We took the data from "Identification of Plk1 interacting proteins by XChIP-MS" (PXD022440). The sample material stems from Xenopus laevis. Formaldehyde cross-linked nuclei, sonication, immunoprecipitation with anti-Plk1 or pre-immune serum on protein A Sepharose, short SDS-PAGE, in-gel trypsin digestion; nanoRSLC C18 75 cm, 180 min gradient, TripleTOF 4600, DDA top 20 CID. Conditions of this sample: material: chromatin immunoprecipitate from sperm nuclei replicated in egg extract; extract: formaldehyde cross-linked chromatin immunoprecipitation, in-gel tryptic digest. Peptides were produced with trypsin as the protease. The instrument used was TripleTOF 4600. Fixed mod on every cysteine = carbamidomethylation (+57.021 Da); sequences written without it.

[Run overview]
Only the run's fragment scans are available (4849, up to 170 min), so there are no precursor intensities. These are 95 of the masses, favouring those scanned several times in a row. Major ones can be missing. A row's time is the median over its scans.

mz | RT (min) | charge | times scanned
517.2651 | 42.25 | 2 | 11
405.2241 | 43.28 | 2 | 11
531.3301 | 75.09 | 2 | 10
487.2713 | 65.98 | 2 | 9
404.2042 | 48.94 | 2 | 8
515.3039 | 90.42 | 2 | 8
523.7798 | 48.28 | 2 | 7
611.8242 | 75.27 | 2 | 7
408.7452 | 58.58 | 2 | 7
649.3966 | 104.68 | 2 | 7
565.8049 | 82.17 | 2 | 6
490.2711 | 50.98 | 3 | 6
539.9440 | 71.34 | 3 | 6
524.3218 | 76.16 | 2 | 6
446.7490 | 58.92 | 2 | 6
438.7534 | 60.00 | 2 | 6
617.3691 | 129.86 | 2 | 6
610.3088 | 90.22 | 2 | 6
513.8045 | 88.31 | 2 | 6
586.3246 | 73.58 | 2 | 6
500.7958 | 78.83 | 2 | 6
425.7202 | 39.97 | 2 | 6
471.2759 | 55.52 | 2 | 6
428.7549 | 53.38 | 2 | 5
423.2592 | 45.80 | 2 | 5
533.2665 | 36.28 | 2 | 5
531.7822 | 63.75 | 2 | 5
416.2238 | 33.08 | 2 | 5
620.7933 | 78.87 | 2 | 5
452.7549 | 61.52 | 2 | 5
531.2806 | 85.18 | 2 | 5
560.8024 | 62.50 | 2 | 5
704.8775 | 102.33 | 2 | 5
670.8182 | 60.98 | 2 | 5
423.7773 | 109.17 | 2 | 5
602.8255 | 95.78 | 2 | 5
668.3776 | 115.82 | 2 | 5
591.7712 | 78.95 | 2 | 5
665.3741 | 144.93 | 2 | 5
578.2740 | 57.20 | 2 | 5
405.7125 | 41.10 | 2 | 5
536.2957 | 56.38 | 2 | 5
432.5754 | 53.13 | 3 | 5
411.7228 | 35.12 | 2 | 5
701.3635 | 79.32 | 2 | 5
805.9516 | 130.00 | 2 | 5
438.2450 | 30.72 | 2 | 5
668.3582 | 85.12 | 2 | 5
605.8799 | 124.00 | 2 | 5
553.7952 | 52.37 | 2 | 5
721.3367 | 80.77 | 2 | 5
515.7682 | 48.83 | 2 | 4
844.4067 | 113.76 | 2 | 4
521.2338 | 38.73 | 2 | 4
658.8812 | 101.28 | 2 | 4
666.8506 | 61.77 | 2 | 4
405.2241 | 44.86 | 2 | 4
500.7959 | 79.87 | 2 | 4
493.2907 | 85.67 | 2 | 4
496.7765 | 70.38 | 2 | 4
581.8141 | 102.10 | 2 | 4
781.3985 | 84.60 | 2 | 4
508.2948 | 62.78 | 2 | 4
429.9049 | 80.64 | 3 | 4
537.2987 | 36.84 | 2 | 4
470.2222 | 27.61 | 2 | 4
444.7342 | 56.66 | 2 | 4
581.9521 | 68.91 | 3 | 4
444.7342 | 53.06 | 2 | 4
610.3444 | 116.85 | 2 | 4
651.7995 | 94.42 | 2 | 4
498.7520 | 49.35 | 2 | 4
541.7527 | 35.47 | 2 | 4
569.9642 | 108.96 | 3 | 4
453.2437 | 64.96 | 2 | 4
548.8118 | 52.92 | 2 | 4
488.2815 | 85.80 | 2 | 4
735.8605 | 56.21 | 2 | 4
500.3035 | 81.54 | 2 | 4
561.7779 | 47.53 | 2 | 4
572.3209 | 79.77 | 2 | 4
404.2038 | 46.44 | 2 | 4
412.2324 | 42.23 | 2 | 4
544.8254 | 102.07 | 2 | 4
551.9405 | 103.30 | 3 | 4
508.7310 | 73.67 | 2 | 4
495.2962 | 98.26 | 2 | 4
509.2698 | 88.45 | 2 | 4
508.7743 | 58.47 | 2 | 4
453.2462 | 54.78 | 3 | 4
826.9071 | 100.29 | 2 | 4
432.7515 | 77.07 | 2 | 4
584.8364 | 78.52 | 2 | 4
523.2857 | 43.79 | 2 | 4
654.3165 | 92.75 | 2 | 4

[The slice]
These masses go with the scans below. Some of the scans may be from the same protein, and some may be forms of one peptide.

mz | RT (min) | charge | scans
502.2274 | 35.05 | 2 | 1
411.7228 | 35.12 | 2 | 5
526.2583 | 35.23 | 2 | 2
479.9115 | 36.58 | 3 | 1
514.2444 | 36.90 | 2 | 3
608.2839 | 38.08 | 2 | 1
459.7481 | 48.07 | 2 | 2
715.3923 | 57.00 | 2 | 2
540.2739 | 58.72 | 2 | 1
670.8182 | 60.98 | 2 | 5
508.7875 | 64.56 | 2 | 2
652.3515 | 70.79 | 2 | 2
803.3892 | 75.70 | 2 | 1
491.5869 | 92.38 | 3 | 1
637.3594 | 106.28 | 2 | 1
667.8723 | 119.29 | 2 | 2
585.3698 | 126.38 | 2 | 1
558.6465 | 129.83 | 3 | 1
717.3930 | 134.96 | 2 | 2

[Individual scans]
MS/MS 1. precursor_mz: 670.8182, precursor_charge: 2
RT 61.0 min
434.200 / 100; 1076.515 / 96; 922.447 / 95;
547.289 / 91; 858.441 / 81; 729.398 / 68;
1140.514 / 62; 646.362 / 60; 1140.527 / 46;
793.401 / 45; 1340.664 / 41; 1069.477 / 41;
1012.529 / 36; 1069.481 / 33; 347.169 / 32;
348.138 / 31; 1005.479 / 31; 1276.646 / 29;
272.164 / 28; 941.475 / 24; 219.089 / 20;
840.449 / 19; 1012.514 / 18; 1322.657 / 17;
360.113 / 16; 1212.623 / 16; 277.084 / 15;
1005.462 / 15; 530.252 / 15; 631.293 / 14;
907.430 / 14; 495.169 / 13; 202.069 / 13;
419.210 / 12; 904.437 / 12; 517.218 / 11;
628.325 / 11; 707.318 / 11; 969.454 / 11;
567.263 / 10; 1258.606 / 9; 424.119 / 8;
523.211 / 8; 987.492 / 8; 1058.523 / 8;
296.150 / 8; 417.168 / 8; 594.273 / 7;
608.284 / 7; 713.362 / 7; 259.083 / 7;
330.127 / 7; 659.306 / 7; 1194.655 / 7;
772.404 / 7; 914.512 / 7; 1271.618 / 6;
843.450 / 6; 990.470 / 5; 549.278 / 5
Labelled peaks: 347.169 is y3; 434.200 is y4; 547.289 is y5; 646.362 is y6; 793.401 is y7; 922.447 is y8; 1069.477 is y9; 1140.514 is y10; 272.164 is b3; 907.430 is b8; 417.168 is y4-NH3; 530.252 is y5-NH3; 729.398 is y7-CH4SO; 858.441 is y8-CH4SO; 904.437 is y8-H2O; 1005.479 is y9-CH4SO; 1076.515 is y10-CH4SO; 987.492 is b10-CH4SO
Top candidate: SLAM(ox)EM(ox)VLSGDR
Match confidence: 99%
Source protein: Enoyl-CoA hydratase, mitochondrial (echs1.L, A0A974HBP8)

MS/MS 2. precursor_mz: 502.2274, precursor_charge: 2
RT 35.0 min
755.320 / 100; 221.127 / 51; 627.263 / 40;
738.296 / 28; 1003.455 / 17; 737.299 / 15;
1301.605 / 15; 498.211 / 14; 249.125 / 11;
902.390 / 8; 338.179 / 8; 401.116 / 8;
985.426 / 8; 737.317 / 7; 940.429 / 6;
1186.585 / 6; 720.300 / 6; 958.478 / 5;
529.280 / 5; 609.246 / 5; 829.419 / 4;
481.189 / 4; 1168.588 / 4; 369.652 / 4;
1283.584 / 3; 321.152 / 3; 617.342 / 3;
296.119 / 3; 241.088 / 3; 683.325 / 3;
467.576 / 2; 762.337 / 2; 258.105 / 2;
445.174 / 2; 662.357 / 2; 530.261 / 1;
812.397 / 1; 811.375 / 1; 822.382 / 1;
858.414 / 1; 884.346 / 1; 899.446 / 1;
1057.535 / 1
Labelled peaks: 338.179 is y2; 498.211 is y3; 627.263 is y4; 755.320 is y5; 902.390 is y6; 249.125 is b2; 321.152 is y2-NH3; 481.189 is y3-NH3; 609.246 is y4-H2O; 737.299 is y5-H2O; 738.296 is y5-NH3; 369.652 is y5-NH3^2; 221.127 is a2
Top candidate: TFQECYR
Match confidence: 99%
Source protein: Enoyl-CoA hydratase, mitochondrial (echs1.L, A0A974HBP8)

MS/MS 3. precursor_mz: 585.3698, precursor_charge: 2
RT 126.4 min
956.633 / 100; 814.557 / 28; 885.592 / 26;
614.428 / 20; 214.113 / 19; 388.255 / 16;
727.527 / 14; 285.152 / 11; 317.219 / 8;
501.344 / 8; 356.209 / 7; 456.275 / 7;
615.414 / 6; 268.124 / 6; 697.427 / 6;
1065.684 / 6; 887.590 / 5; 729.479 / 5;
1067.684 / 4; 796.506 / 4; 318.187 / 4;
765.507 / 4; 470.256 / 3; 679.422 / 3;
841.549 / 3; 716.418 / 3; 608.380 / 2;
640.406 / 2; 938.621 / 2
Labelled peaks: 317.219 is y3; 388.255 is y4; 501.344 is y5; 614.428 is y6; 885.592 is y9; 285.152 is b3; 938.621 is y10-H2O
Top candidate: NVAASLLLAGLK
Match confidence: 90%
Source protein: Small ribosomal subunit protein mS27 (mrps27.L, A0A8J0VBR2)

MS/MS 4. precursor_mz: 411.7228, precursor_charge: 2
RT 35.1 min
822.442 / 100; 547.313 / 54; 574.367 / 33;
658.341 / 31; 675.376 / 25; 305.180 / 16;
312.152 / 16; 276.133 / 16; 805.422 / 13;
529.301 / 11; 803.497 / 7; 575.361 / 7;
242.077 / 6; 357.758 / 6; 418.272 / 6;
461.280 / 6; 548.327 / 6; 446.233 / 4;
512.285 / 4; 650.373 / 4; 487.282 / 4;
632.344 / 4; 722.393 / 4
Labelled peaks: 305.180 is y3; 418.272 is y4; 547.313 is y5; 675.376 is y6; 276.133 is b2; 529.301 is y5-H2O; 658.341 is y6-NH3; 822.442 is precursor
Top candidate: FQELSAK
Match confidence: 98%
Source protein: Small ribosomal subunit protein mS27 (mrps27.L, A0A8J0VBR2)

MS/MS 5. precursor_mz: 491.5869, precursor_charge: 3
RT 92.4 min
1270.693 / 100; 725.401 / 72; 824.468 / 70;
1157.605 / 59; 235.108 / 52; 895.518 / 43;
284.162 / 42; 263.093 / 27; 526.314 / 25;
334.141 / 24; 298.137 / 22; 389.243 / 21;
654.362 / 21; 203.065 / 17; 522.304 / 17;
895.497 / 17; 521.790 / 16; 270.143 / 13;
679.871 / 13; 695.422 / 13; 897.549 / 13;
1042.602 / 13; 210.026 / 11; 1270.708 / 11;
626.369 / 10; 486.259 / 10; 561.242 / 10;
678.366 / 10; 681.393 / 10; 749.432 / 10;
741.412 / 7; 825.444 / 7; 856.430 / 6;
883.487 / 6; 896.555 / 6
Labelled peaks: 389.243 is y3; 654.362 is y5; 725.401 is y6; 824.468 is y7; 895.497 is y8; 521.790 is y9^2; 1157.605 is y10; 1270.693 is y11; 203.065 is b2; 298.137 is b3-H2O; 334.141 is internal-DFA
Top candidate: DSLDFAVAQHLEK
Match confidence: 99%
Source protein: Small ribosomal subunit protein mS27 (mrps27.L, A0A8J0VBR2)

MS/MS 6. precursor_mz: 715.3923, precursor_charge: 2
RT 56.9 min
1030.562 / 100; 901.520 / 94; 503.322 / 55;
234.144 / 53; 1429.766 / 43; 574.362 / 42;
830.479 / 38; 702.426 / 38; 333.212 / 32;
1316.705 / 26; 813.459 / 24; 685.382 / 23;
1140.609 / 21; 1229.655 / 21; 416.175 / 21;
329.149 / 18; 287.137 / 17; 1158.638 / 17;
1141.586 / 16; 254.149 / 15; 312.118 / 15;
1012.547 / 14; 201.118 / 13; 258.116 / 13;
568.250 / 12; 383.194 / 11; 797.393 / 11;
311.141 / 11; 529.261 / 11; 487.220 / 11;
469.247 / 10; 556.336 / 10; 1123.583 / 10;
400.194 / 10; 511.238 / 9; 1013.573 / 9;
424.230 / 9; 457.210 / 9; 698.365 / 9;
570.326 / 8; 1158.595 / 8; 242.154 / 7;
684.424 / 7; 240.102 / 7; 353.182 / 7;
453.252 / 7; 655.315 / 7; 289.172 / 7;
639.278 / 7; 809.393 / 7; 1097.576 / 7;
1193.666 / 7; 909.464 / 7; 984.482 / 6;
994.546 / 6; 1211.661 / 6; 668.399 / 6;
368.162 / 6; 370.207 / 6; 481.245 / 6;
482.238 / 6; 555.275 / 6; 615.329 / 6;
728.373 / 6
Labelled peaks: 234.144 is y2; 333.212 is y3; 503.322 is y5; 574.362 is y6; 702.426 is y7; 830.479 is y8; 901.520 is y9; 1030.562 is y10; 1158.595 is y11; 1229.655 is y12; 615.329 is y12^2; 1316.705 is y13; 529.261 is b5; 728.373 is b7; 984.482 is b10; 1097.576 is b11; 556.336 is y6-H2O; 685.382 is y7-NH3; 813.459 is y8-NH3; 1012.547 is y10-H2O; 1140.609 is y11-H2O; 1141.586 is y11-NH3; 1211.661 is y12-H2O; 254.149 is b3-H2O; 383.194 is b4-NH3; 909.464 is b9-H2O; 1429.766 is precursor; 242.154 is internal-AGL; 287.137 is internal-SAQ; 329.149 is internal-AQE; 457.210 is internal-QEAQ
Top candidate: ISAQEAQQAGLVSK
Match confidence: 99%
Source protein: Enoyl-CoA hydratase, mitochondrial (echs1.L, A0A974HBP8)

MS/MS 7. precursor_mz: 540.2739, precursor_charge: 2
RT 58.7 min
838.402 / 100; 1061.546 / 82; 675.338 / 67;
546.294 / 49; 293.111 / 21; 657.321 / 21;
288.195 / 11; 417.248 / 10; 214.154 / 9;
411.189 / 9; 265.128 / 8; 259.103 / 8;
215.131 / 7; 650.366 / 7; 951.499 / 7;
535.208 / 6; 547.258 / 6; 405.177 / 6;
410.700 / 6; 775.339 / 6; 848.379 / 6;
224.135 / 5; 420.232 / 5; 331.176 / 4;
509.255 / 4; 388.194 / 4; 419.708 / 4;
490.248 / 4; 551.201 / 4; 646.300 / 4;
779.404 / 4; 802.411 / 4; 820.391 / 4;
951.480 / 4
Labelled peaks: 417.248 is y3; 546.294 is y4; 675.338 is y5; 838.402 is y6; 419.708 is y6^2; 951.480 is y7; 657.321 is y5-H2O; 820.391 is y6-H2O; 410.700 is y6-H2O^2; 411.189 is y6-NH3^2; 388.194 is b3-NH3; 214.154 is a2; 551.201 is internal-YEEE
Top candidate: QLYEEELR
Match confidence: 50%
Competing matches: QLYEEEIR - 50%
Source protein: Keratin, type II cytoskeletal 8 (krt8.L, A0A974DRN8) (or a close relative)

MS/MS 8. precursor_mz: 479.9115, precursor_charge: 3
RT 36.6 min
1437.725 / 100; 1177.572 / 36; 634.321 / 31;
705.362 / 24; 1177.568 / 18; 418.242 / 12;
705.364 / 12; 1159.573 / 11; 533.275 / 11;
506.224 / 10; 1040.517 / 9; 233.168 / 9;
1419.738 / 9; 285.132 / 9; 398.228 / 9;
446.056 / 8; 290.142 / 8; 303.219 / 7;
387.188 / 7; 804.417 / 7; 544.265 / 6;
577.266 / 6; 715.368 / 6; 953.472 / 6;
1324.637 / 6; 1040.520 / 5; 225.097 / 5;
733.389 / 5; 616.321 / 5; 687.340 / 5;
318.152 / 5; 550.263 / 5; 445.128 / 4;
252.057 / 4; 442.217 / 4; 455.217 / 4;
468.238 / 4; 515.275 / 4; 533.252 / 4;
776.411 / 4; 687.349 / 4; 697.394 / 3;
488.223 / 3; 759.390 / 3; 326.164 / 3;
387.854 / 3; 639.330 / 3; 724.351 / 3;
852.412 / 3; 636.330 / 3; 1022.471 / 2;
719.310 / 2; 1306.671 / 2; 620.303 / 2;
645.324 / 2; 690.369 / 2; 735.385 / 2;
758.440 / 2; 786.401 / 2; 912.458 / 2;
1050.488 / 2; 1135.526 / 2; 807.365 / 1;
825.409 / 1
Labelled peaks: 303.219 is y2; 418.242 is y3; 533.275 is y4; 634.321 is y5; 705.362 is y6; 852.412 is y7; 953.472 is y8; 1040.517 is y9; 1177.568 is y10; 1324.637 is y11; 442.217 is y11^3; 398.228 is b3; 733.389 is b6; 804.417 is b7; 1135.526 is b10; 616.321 is y5-H2O; 687.340 is y6-H2O; 468.238 is y8-H2O^2; 1159.573 is y10-H2O; 715.368 is b6-H2O; 786.401 is b7-H2O; 233.168 is a2; 1437.725 is precursor
Top candidate: LFHSTFATDDRK
Match confidence: 99%
Source protein: Enoyl-CoA hydratase, mitochondrial (echs1.L, A0A974HBP8)

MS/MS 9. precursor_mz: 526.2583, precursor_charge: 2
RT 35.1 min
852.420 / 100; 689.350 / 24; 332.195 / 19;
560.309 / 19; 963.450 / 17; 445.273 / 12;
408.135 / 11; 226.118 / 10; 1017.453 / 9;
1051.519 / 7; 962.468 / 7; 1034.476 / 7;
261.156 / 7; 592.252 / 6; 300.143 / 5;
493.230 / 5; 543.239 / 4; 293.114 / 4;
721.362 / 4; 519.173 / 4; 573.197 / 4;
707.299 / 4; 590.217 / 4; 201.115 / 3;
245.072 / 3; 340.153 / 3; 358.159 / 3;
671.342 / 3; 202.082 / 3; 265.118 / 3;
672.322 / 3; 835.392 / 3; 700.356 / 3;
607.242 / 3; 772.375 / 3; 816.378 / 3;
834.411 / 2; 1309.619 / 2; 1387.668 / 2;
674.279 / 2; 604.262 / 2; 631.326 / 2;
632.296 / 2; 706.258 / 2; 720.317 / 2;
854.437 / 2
Labelled peaks: 261.156 is y2; 332.195 is y3; 445.273 is y4; 560.309 is y5; 689.350 is y6; 852.420 is y7; 607.242 is b5; 720.317 is b6; 671.342 is y6-H2O; 672.322 is y6-NH3; 834.411 is y7-H2O; 835.392 is y7-NH3; 962.468 is y8-H2O; 963.450 is y8-NH3; 590.217 is b5-NH3; 265.118 is internal-YE-CO; 293.114 is internal-YE
Top candidate: AQYEDIANK
Match confidence: 99%
Source protein: Keratin, type II cytoskeletal 8 (krt8.L, A0A974DRN8) (or a close relative)

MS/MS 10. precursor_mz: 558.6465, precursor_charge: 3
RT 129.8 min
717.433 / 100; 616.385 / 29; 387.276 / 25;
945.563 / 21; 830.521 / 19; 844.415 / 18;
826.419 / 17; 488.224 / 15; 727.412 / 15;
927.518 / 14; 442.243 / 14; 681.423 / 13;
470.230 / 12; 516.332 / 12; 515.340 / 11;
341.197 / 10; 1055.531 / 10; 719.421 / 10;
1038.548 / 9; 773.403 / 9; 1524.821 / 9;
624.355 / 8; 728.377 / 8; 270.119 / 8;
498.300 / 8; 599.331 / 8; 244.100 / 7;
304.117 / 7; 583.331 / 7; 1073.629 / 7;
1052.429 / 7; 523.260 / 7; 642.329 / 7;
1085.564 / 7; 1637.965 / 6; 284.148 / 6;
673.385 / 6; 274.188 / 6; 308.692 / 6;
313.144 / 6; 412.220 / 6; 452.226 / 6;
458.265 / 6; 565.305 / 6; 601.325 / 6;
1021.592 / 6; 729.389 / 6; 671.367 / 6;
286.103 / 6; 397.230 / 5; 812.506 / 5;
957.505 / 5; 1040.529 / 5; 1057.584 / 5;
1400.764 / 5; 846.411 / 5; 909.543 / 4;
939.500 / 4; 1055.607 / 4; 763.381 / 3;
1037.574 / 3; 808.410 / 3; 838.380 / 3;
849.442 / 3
Labelled peaks: 274.188 is y2; 387.276 is y3; 515.340 is y4; 616.385 is y5; 308.692 is y5^2; 717.433 is y6; 830.521 is y7; 601.325 is b6; 729.389 is b7; 844.415 is b8; 957.505 is b9; 1400.764 is b13; 498.300 is y4-NH3; 812.506 is y7-H2O; 1055.607 is y9-H2O; 470.230 is b5-H2O; 939.500 is b9-H2O; 1040.529 is b10-H2O; 304.117 is internal-TDS
Top candidate: IATDSLQDLTTQLVR
Match confidence: 99%
Source protein: Small ribosomal subunit protein mS27 (mrps27.L, A0A8J0VBR2)

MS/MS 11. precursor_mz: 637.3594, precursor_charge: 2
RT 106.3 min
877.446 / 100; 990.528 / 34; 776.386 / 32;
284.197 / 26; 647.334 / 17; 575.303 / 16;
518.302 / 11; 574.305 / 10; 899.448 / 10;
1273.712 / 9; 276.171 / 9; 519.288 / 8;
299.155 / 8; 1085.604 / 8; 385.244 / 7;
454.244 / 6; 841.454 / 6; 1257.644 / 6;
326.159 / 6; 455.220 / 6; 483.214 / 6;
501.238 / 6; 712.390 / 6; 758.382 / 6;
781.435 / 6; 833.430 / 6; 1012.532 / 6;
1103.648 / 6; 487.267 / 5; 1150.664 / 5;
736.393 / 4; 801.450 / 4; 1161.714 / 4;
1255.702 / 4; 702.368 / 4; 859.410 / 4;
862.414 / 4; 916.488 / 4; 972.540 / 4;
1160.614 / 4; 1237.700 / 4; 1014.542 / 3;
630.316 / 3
Labelled peaks: 276.171 is y2; 518.302 is y4; 647.334 is y5; 776.386 is y6; 877.446 is y7; 990.528 is y8; 1160.614 is y10; 284.197 is b3; 630.316 is y5-NH3; 758.382 is y6-H2O; 859.410 is y7-H2O; 1085.604 is y9-H2O; 1273.712 is precursor
Top candidate: LGLLTEELETR
Match confidence: 99%
Source protein: Optic atrophy 3 protein homolog (opa3.L, A0A974C805)

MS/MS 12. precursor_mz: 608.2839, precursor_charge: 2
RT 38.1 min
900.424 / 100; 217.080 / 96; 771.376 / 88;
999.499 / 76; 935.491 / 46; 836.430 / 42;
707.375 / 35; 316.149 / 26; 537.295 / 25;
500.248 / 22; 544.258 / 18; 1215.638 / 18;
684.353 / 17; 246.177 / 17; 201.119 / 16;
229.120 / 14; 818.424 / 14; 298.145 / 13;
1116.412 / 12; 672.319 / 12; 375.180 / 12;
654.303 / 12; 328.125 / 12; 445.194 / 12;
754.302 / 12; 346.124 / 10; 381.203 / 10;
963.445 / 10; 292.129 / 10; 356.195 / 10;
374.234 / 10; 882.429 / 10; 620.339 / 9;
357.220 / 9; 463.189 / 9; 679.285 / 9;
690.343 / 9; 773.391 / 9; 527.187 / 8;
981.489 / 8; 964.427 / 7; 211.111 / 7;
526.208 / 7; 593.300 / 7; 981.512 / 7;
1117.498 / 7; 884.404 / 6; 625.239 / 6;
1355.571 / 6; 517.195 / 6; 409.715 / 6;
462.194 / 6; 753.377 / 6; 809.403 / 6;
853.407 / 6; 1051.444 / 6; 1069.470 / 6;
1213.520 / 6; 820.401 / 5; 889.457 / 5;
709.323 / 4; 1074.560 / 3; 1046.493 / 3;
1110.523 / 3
Labelled peaks: 246.177 is y2; 374.234 is y3; 537.295 is y4; 771.376 is y6; 900.424 is y7; 999.499 is y8; 500.248 is y8^2; 217.080 is b2; 316.149 is b3; 445.194 is b4; 1069.470 is b9; 620.339 is y5-CH4SO; 707.375 is y6-CH4SO; 981.489 is y8-H2O; 1110.523 is y9-H2O; 298.145 is b3-H2O; 1051.444 is b9-H2O; 229.120 is internal-EV; 292.129 is internal-YQ; 463.189 is internal-VESM(ox)
Top candidate: SEVESM(ox)YQVK
Match confidence: 99%
Source protein: Keratin, type II cytoskeletal 8 (krt8.L, A0A974DRN8) (or a close relative)

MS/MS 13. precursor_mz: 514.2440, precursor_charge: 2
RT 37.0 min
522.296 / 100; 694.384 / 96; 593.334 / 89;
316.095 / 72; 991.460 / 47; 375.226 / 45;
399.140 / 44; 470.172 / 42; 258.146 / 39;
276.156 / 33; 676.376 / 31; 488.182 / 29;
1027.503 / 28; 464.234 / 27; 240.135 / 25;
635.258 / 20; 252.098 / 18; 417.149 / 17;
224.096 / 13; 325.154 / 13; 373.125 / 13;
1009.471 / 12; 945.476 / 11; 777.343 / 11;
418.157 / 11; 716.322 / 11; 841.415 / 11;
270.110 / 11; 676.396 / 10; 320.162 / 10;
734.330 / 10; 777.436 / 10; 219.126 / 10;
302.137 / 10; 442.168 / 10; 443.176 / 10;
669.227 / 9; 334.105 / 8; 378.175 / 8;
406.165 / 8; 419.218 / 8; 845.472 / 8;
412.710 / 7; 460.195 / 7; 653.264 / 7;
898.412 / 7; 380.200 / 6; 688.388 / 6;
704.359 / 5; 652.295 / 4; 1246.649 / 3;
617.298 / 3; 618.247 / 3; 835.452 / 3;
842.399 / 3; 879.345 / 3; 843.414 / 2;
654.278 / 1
Labelled peaks: 276.156 is y2; 375.226 is y3; 522.296 is y4; 593.334 is y5; 694.384 is y6; 841.415 is y7; 334.105 is b3; 653.264 is b6; 258.146 is y2-H2O; 676.376 is y6-H2O; 270.110 is b3-CH4SO; 316.095 is b3-H2O; 417.149 is b4-H2O; 488.182 is b5-H2O; 635.258 is b6-H2O; 734.330 is b7-H2O; 320.162 is internal-TAF
Top candidate: EGM(ox)TAFVEK
Match confidence: 99%
Source protein: Enoyl-CoA hydratase, mitochondrial (echs1.L, A0A974HBP8)

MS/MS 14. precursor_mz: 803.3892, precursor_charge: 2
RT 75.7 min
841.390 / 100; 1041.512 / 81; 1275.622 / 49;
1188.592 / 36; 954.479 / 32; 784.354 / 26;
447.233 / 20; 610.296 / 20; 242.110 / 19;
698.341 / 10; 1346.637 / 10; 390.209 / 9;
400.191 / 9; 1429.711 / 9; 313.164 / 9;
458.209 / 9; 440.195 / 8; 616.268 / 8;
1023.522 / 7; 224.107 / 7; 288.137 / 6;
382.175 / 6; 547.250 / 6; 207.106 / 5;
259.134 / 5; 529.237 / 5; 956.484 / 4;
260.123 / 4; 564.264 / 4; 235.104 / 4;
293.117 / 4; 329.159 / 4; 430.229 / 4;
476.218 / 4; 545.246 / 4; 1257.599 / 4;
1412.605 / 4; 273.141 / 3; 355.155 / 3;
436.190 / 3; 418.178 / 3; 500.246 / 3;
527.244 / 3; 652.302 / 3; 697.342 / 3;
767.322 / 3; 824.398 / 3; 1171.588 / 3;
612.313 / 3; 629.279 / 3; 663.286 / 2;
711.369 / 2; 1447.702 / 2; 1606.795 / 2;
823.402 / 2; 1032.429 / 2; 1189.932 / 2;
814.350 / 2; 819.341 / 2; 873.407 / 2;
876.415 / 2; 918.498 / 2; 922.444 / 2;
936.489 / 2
Labelled peaks: 390.209 is y4; 447.233 is y5; 610.296 is y6; 697.342 is y7; 784.354 is y8; 841.390 is y9; 954.479 is y10; 1041.512 is y11; 1188.592 is y12; 1275.622 is y13; 1346.637 is y14; 1447.702 is y15; 260.123 is b3; 652.302 is b7; 767.322 is y8-NH3; 1257.599 is y13-H2O; 242.110 is b3-H2O; 400.191 is b5-H2O; 547.250 is b6-H2O
Top candidate: ASTASFSLGSSYGGASR
Match confidence: 99%
Source protein: Keratin, type II cytoskeletal 8 (krt8.L, A0A974DRN8) (or a close relative)

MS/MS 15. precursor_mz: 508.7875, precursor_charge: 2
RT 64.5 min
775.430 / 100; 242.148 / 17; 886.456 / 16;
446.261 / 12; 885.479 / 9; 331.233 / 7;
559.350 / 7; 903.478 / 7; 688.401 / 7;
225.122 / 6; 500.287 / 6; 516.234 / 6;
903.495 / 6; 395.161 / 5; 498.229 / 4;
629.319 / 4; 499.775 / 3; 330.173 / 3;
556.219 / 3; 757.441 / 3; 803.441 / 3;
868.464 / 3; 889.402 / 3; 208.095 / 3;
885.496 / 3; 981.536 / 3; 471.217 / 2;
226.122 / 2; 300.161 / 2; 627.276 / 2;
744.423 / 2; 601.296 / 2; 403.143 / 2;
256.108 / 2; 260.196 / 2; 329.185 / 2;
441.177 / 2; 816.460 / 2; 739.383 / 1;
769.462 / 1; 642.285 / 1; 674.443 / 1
Labelled peaks: 260.196 is y2; 331.233 is y3; 446.261 is y4; 559.350 is y5; 688.401 is y6; 775.430 is y7; 903.478 is y8; 242.148 is b2; 329.185 is b3; 885.479 is y8-H2O; 886.456 is y8-NH3; 225.122 is b2-NH3; 499.775 is precursor-H2O^2
Top candidate: LQSEIDALK
Match confidence: 95%
Source protein: Keratin, type II cytoskeletal 8 (krt8.L, A0A974DRN8) (or a close relative)

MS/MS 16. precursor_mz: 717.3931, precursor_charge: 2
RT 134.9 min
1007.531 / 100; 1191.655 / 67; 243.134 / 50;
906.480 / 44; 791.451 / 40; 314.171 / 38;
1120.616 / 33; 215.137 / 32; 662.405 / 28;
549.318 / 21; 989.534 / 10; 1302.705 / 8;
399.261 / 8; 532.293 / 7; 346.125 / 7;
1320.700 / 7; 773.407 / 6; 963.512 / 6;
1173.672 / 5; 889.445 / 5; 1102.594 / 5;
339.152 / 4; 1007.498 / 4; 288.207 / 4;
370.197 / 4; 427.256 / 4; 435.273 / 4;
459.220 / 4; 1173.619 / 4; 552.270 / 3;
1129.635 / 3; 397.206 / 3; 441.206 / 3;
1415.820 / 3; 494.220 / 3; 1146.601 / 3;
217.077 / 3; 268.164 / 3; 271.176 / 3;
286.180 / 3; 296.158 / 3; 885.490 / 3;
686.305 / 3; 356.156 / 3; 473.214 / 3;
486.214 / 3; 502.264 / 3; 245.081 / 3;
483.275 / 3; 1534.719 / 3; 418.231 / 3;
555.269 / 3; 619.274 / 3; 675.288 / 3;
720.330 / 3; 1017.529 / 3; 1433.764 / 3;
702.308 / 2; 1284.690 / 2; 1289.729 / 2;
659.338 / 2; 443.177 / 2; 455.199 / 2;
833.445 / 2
Labelled peaks: 288.207 is y2; 435.273 is y3; 549.318 is y4; 662.405 is y5; 791.451 is y6; 906.480 is y7; 1007.531 is y8; 1120.616 is y9; 1191.655 is y10; 1320.700 is y11; 243.134 is b2; 314.171 is b3; 427.256 is b4; 1146.601 is b10; 271.176 is y2-NH3; 532.293 is y4-NH3; 889.445 is y7-NH3; 989.534 is y8-H2O; 1102.594 is y9-H2O; 1173.619 is y10-H2O; 1302.705 is y11-H2O; 296.158 is b3-H2O; 215.137 is a2; 286.180 is a3; 245.081 is internal-DE
Top candidate: LEALTDEINFLR
Match confidence: 99%
Source protein: Keratin, type II cytoskeletal 8 (krt8.L, A0A974DRN8) (or a close relative)

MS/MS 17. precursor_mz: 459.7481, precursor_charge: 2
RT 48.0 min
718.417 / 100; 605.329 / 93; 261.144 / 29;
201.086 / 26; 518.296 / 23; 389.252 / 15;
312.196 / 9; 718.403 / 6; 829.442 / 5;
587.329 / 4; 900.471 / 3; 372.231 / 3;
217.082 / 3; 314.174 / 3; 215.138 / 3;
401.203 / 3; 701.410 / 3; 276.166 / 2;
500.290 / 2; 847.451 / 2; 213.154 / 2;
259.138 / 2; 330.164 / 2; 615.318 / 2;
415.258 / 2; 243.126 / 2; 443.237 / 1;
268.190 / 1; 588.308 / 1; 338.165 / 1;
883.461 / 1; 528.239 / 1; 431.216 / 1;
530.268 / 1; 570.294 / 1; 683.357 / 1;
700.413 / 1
Labelled peaks: 276.166 is y2; 389.252 is y3; 518.296 is y4; 605.329 is y5; 718.403 is y6; 847.451 is y7; 201.086 is b2; 314.174 is b3; 401.203 is b4; 259.138 is y2-NH3; 372.231 is y3-NH3; 500.290 is y4-H2O; 588.308 is y5-NH3; 700.413 is y6-H2O; 829.442 is y7-H2O; 215.138 is internal-LT; 217.082 is internal-SE; 330.164 is internal-EIS; 431.216 is internal-SELT
Top candidate: AEISELTR
Match confidence: 99%
Source protein: Keratin, type II cytoskeletal 8 (krt8.L, A0A974DRN8) (or a close relative)

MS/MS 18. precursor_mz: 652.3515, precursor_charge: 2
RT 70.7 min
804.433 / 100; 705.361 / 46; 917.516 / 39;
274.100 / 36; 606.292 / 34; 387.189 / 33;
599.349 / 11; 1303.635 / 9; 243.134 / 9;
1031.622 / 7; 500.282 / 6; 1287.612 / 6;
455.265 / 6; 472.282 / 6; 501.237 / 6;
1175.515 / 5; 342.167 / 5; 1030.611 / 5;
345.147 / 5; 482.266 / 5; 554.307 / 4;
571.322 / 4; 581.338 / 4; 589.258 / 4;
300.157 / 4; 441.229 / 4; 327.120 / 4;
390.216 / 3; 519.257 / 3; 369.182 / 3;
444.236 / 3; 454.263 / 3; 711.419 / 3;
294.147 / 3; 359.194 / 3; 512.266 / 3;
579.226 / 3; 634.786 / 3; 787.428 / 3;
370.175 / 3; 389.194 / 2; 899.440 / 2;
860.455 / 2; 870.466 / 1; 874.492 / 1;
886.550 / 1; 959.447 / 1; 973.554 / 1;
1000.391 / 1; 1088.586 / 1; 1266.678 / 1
Labelled peaks: 390.216 is y3; 519.257 is y4; 606.292 is y5; 705.361 is y6; 804.433 is y7; 917.516 is y8; 1030.611 is y9; 387.189 is b4; 500.282 is b5; 599.349 is b6; 589.258 is y5-NH3; 571.322 is y10-H2O^2; 369.182 is b4-H2O; 482.266 is b5-H2O; 581.338 is b6-H2O; 472.282 is a5; 300.157 is internal-GEL; 345.147 is internal-SEQ
Top candidate: SGELIVVSEQSR
Match confidence: 99%
Source protein: Large ribosomal subunit protein mL62 (mrpl58.S, A0A974BU48)

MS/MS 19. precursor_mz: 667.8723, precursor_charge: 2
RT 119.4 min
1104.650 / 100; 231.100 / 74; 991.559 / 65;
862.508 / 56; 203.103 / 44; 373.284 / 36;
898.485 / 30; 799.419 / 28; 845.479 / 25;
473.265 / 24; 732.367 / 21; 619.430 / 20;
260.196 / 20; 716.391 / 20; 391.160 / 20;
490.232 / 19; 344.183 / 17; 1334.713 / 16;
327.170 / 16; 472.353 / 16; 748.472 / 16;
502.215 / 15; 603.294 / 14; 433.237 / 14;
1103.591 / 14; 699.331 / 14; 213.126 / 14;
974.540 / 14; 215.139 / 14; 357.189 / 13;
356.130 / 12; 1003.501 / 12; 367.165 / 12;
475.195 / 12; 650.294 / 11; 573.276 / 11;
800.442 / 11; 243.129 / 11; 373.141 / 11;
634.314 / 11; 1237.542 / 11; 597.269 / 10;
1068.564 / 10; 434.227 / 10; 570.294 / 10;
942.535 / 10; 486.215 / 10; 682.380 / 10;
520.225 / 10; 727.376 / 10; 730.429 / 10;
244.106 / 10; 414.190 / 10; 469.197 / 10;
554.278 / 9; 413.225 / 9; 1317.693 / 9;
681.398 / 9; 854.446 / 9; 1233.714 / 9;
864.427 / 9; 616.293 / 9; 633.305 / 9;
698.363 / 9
Labelled peaks: 260.196 is y2; 373.284 is y3; 472.353 is y4; 619.430 is y5; 748.472 is y6; 862.508 is y7; 991.559 is y8; 1104.650 is y9; 231.100 is b2; 344.183 is b3; 845.479 is y7-NH3; 974.540 is y8-NH3; 203.103 is a2; 373.141 is internal-ENE; 490.232 is internal-NEFV
Top candidate: TELENEFVLLK
Match confidence: 99%
Source protein: Keratin, type II cytoskeletal 8 (krt8.L, A0A974DRN8) (or a close relative)

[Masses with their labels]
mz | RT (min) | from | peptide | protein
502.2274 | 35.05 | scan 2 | TFQECYR | echs1.L
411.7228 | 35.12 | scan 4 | FQELSAK | mrps27.L
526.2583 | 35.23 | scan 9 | AQYEDIANK | krt8.L (or a close relative)
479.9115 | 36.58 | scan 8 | LFHSTFATDDRK | echs1.L
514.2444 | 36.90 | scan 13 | EGM(ox)TAFVEK | echs1.L
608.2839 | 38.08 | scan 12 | SEVESM(ox)YQVK | krt8.L (or a close relative)
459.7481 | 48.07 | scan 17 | AEISELTR | krt8.L (or a close relative)
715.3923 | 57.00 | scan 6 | ISAQEAQQAGLVSK | echs1.L
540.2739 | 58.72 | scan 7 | QLYEEELR (I or L uncertain) | krt8.L (or a close relative)
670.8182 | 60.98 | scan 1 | SLAM(ox)EM(ox)VLSGDR | echs1.L
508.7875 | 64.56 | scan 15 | LQSEIDALK | krt8.L (or a close relative)
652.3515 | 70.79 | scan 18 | SGELIVVSEQSR | mrpl58.S
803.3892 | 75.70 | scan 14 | ASTASFSLGSSYGGASR | krt8.L (or a close relative)
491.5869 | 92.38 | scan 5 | DSLDFAVAQHLEK | mrps27.L
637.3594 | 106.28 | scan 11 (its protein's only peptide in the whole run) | LGLLTEELETR | opa3.L (rests on one peptide)
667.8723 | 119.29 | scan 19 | TELENEFVLLK | krt8.L (or a close relative)
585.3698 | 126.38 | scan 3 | NVAASLLLAGLK | mrps27.L
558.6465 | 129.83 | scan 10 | IATDSLQDLTTQLVR | mrps27.L
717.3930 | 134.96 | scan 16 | LEALTDEINFLR | krt8.L (or a close relative)

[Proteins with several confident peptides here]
- Scans 1, 2, 6, 8 and 13: 5 peptides of Enoyl-CoA hydratase, mitochondrial (echs1.L, A0A974HBP8). These scans cover residues 103-109, 182-207 and 258-278 of its 286 residues.
- Scans 3, 4, 5 and 10: 4 peptides of Small ribosomal subunit protein mS27 (mrps27.L, A0A8J0VBR2). These scans cover residues 204-215, 286-298, 322-328 and 335-349 of its 404 residues.
- Scans 7, 9, 12, 14, 15, 16, 17 and 19: 8 peptides of Keratin, type II cytoskeletal 8 (krt8.L, A0A974DRN8). These scans cover residues 36-52, 195-205, 222-241, 273-281, 284-293, 313-320 and 325-333 of its 512 residues.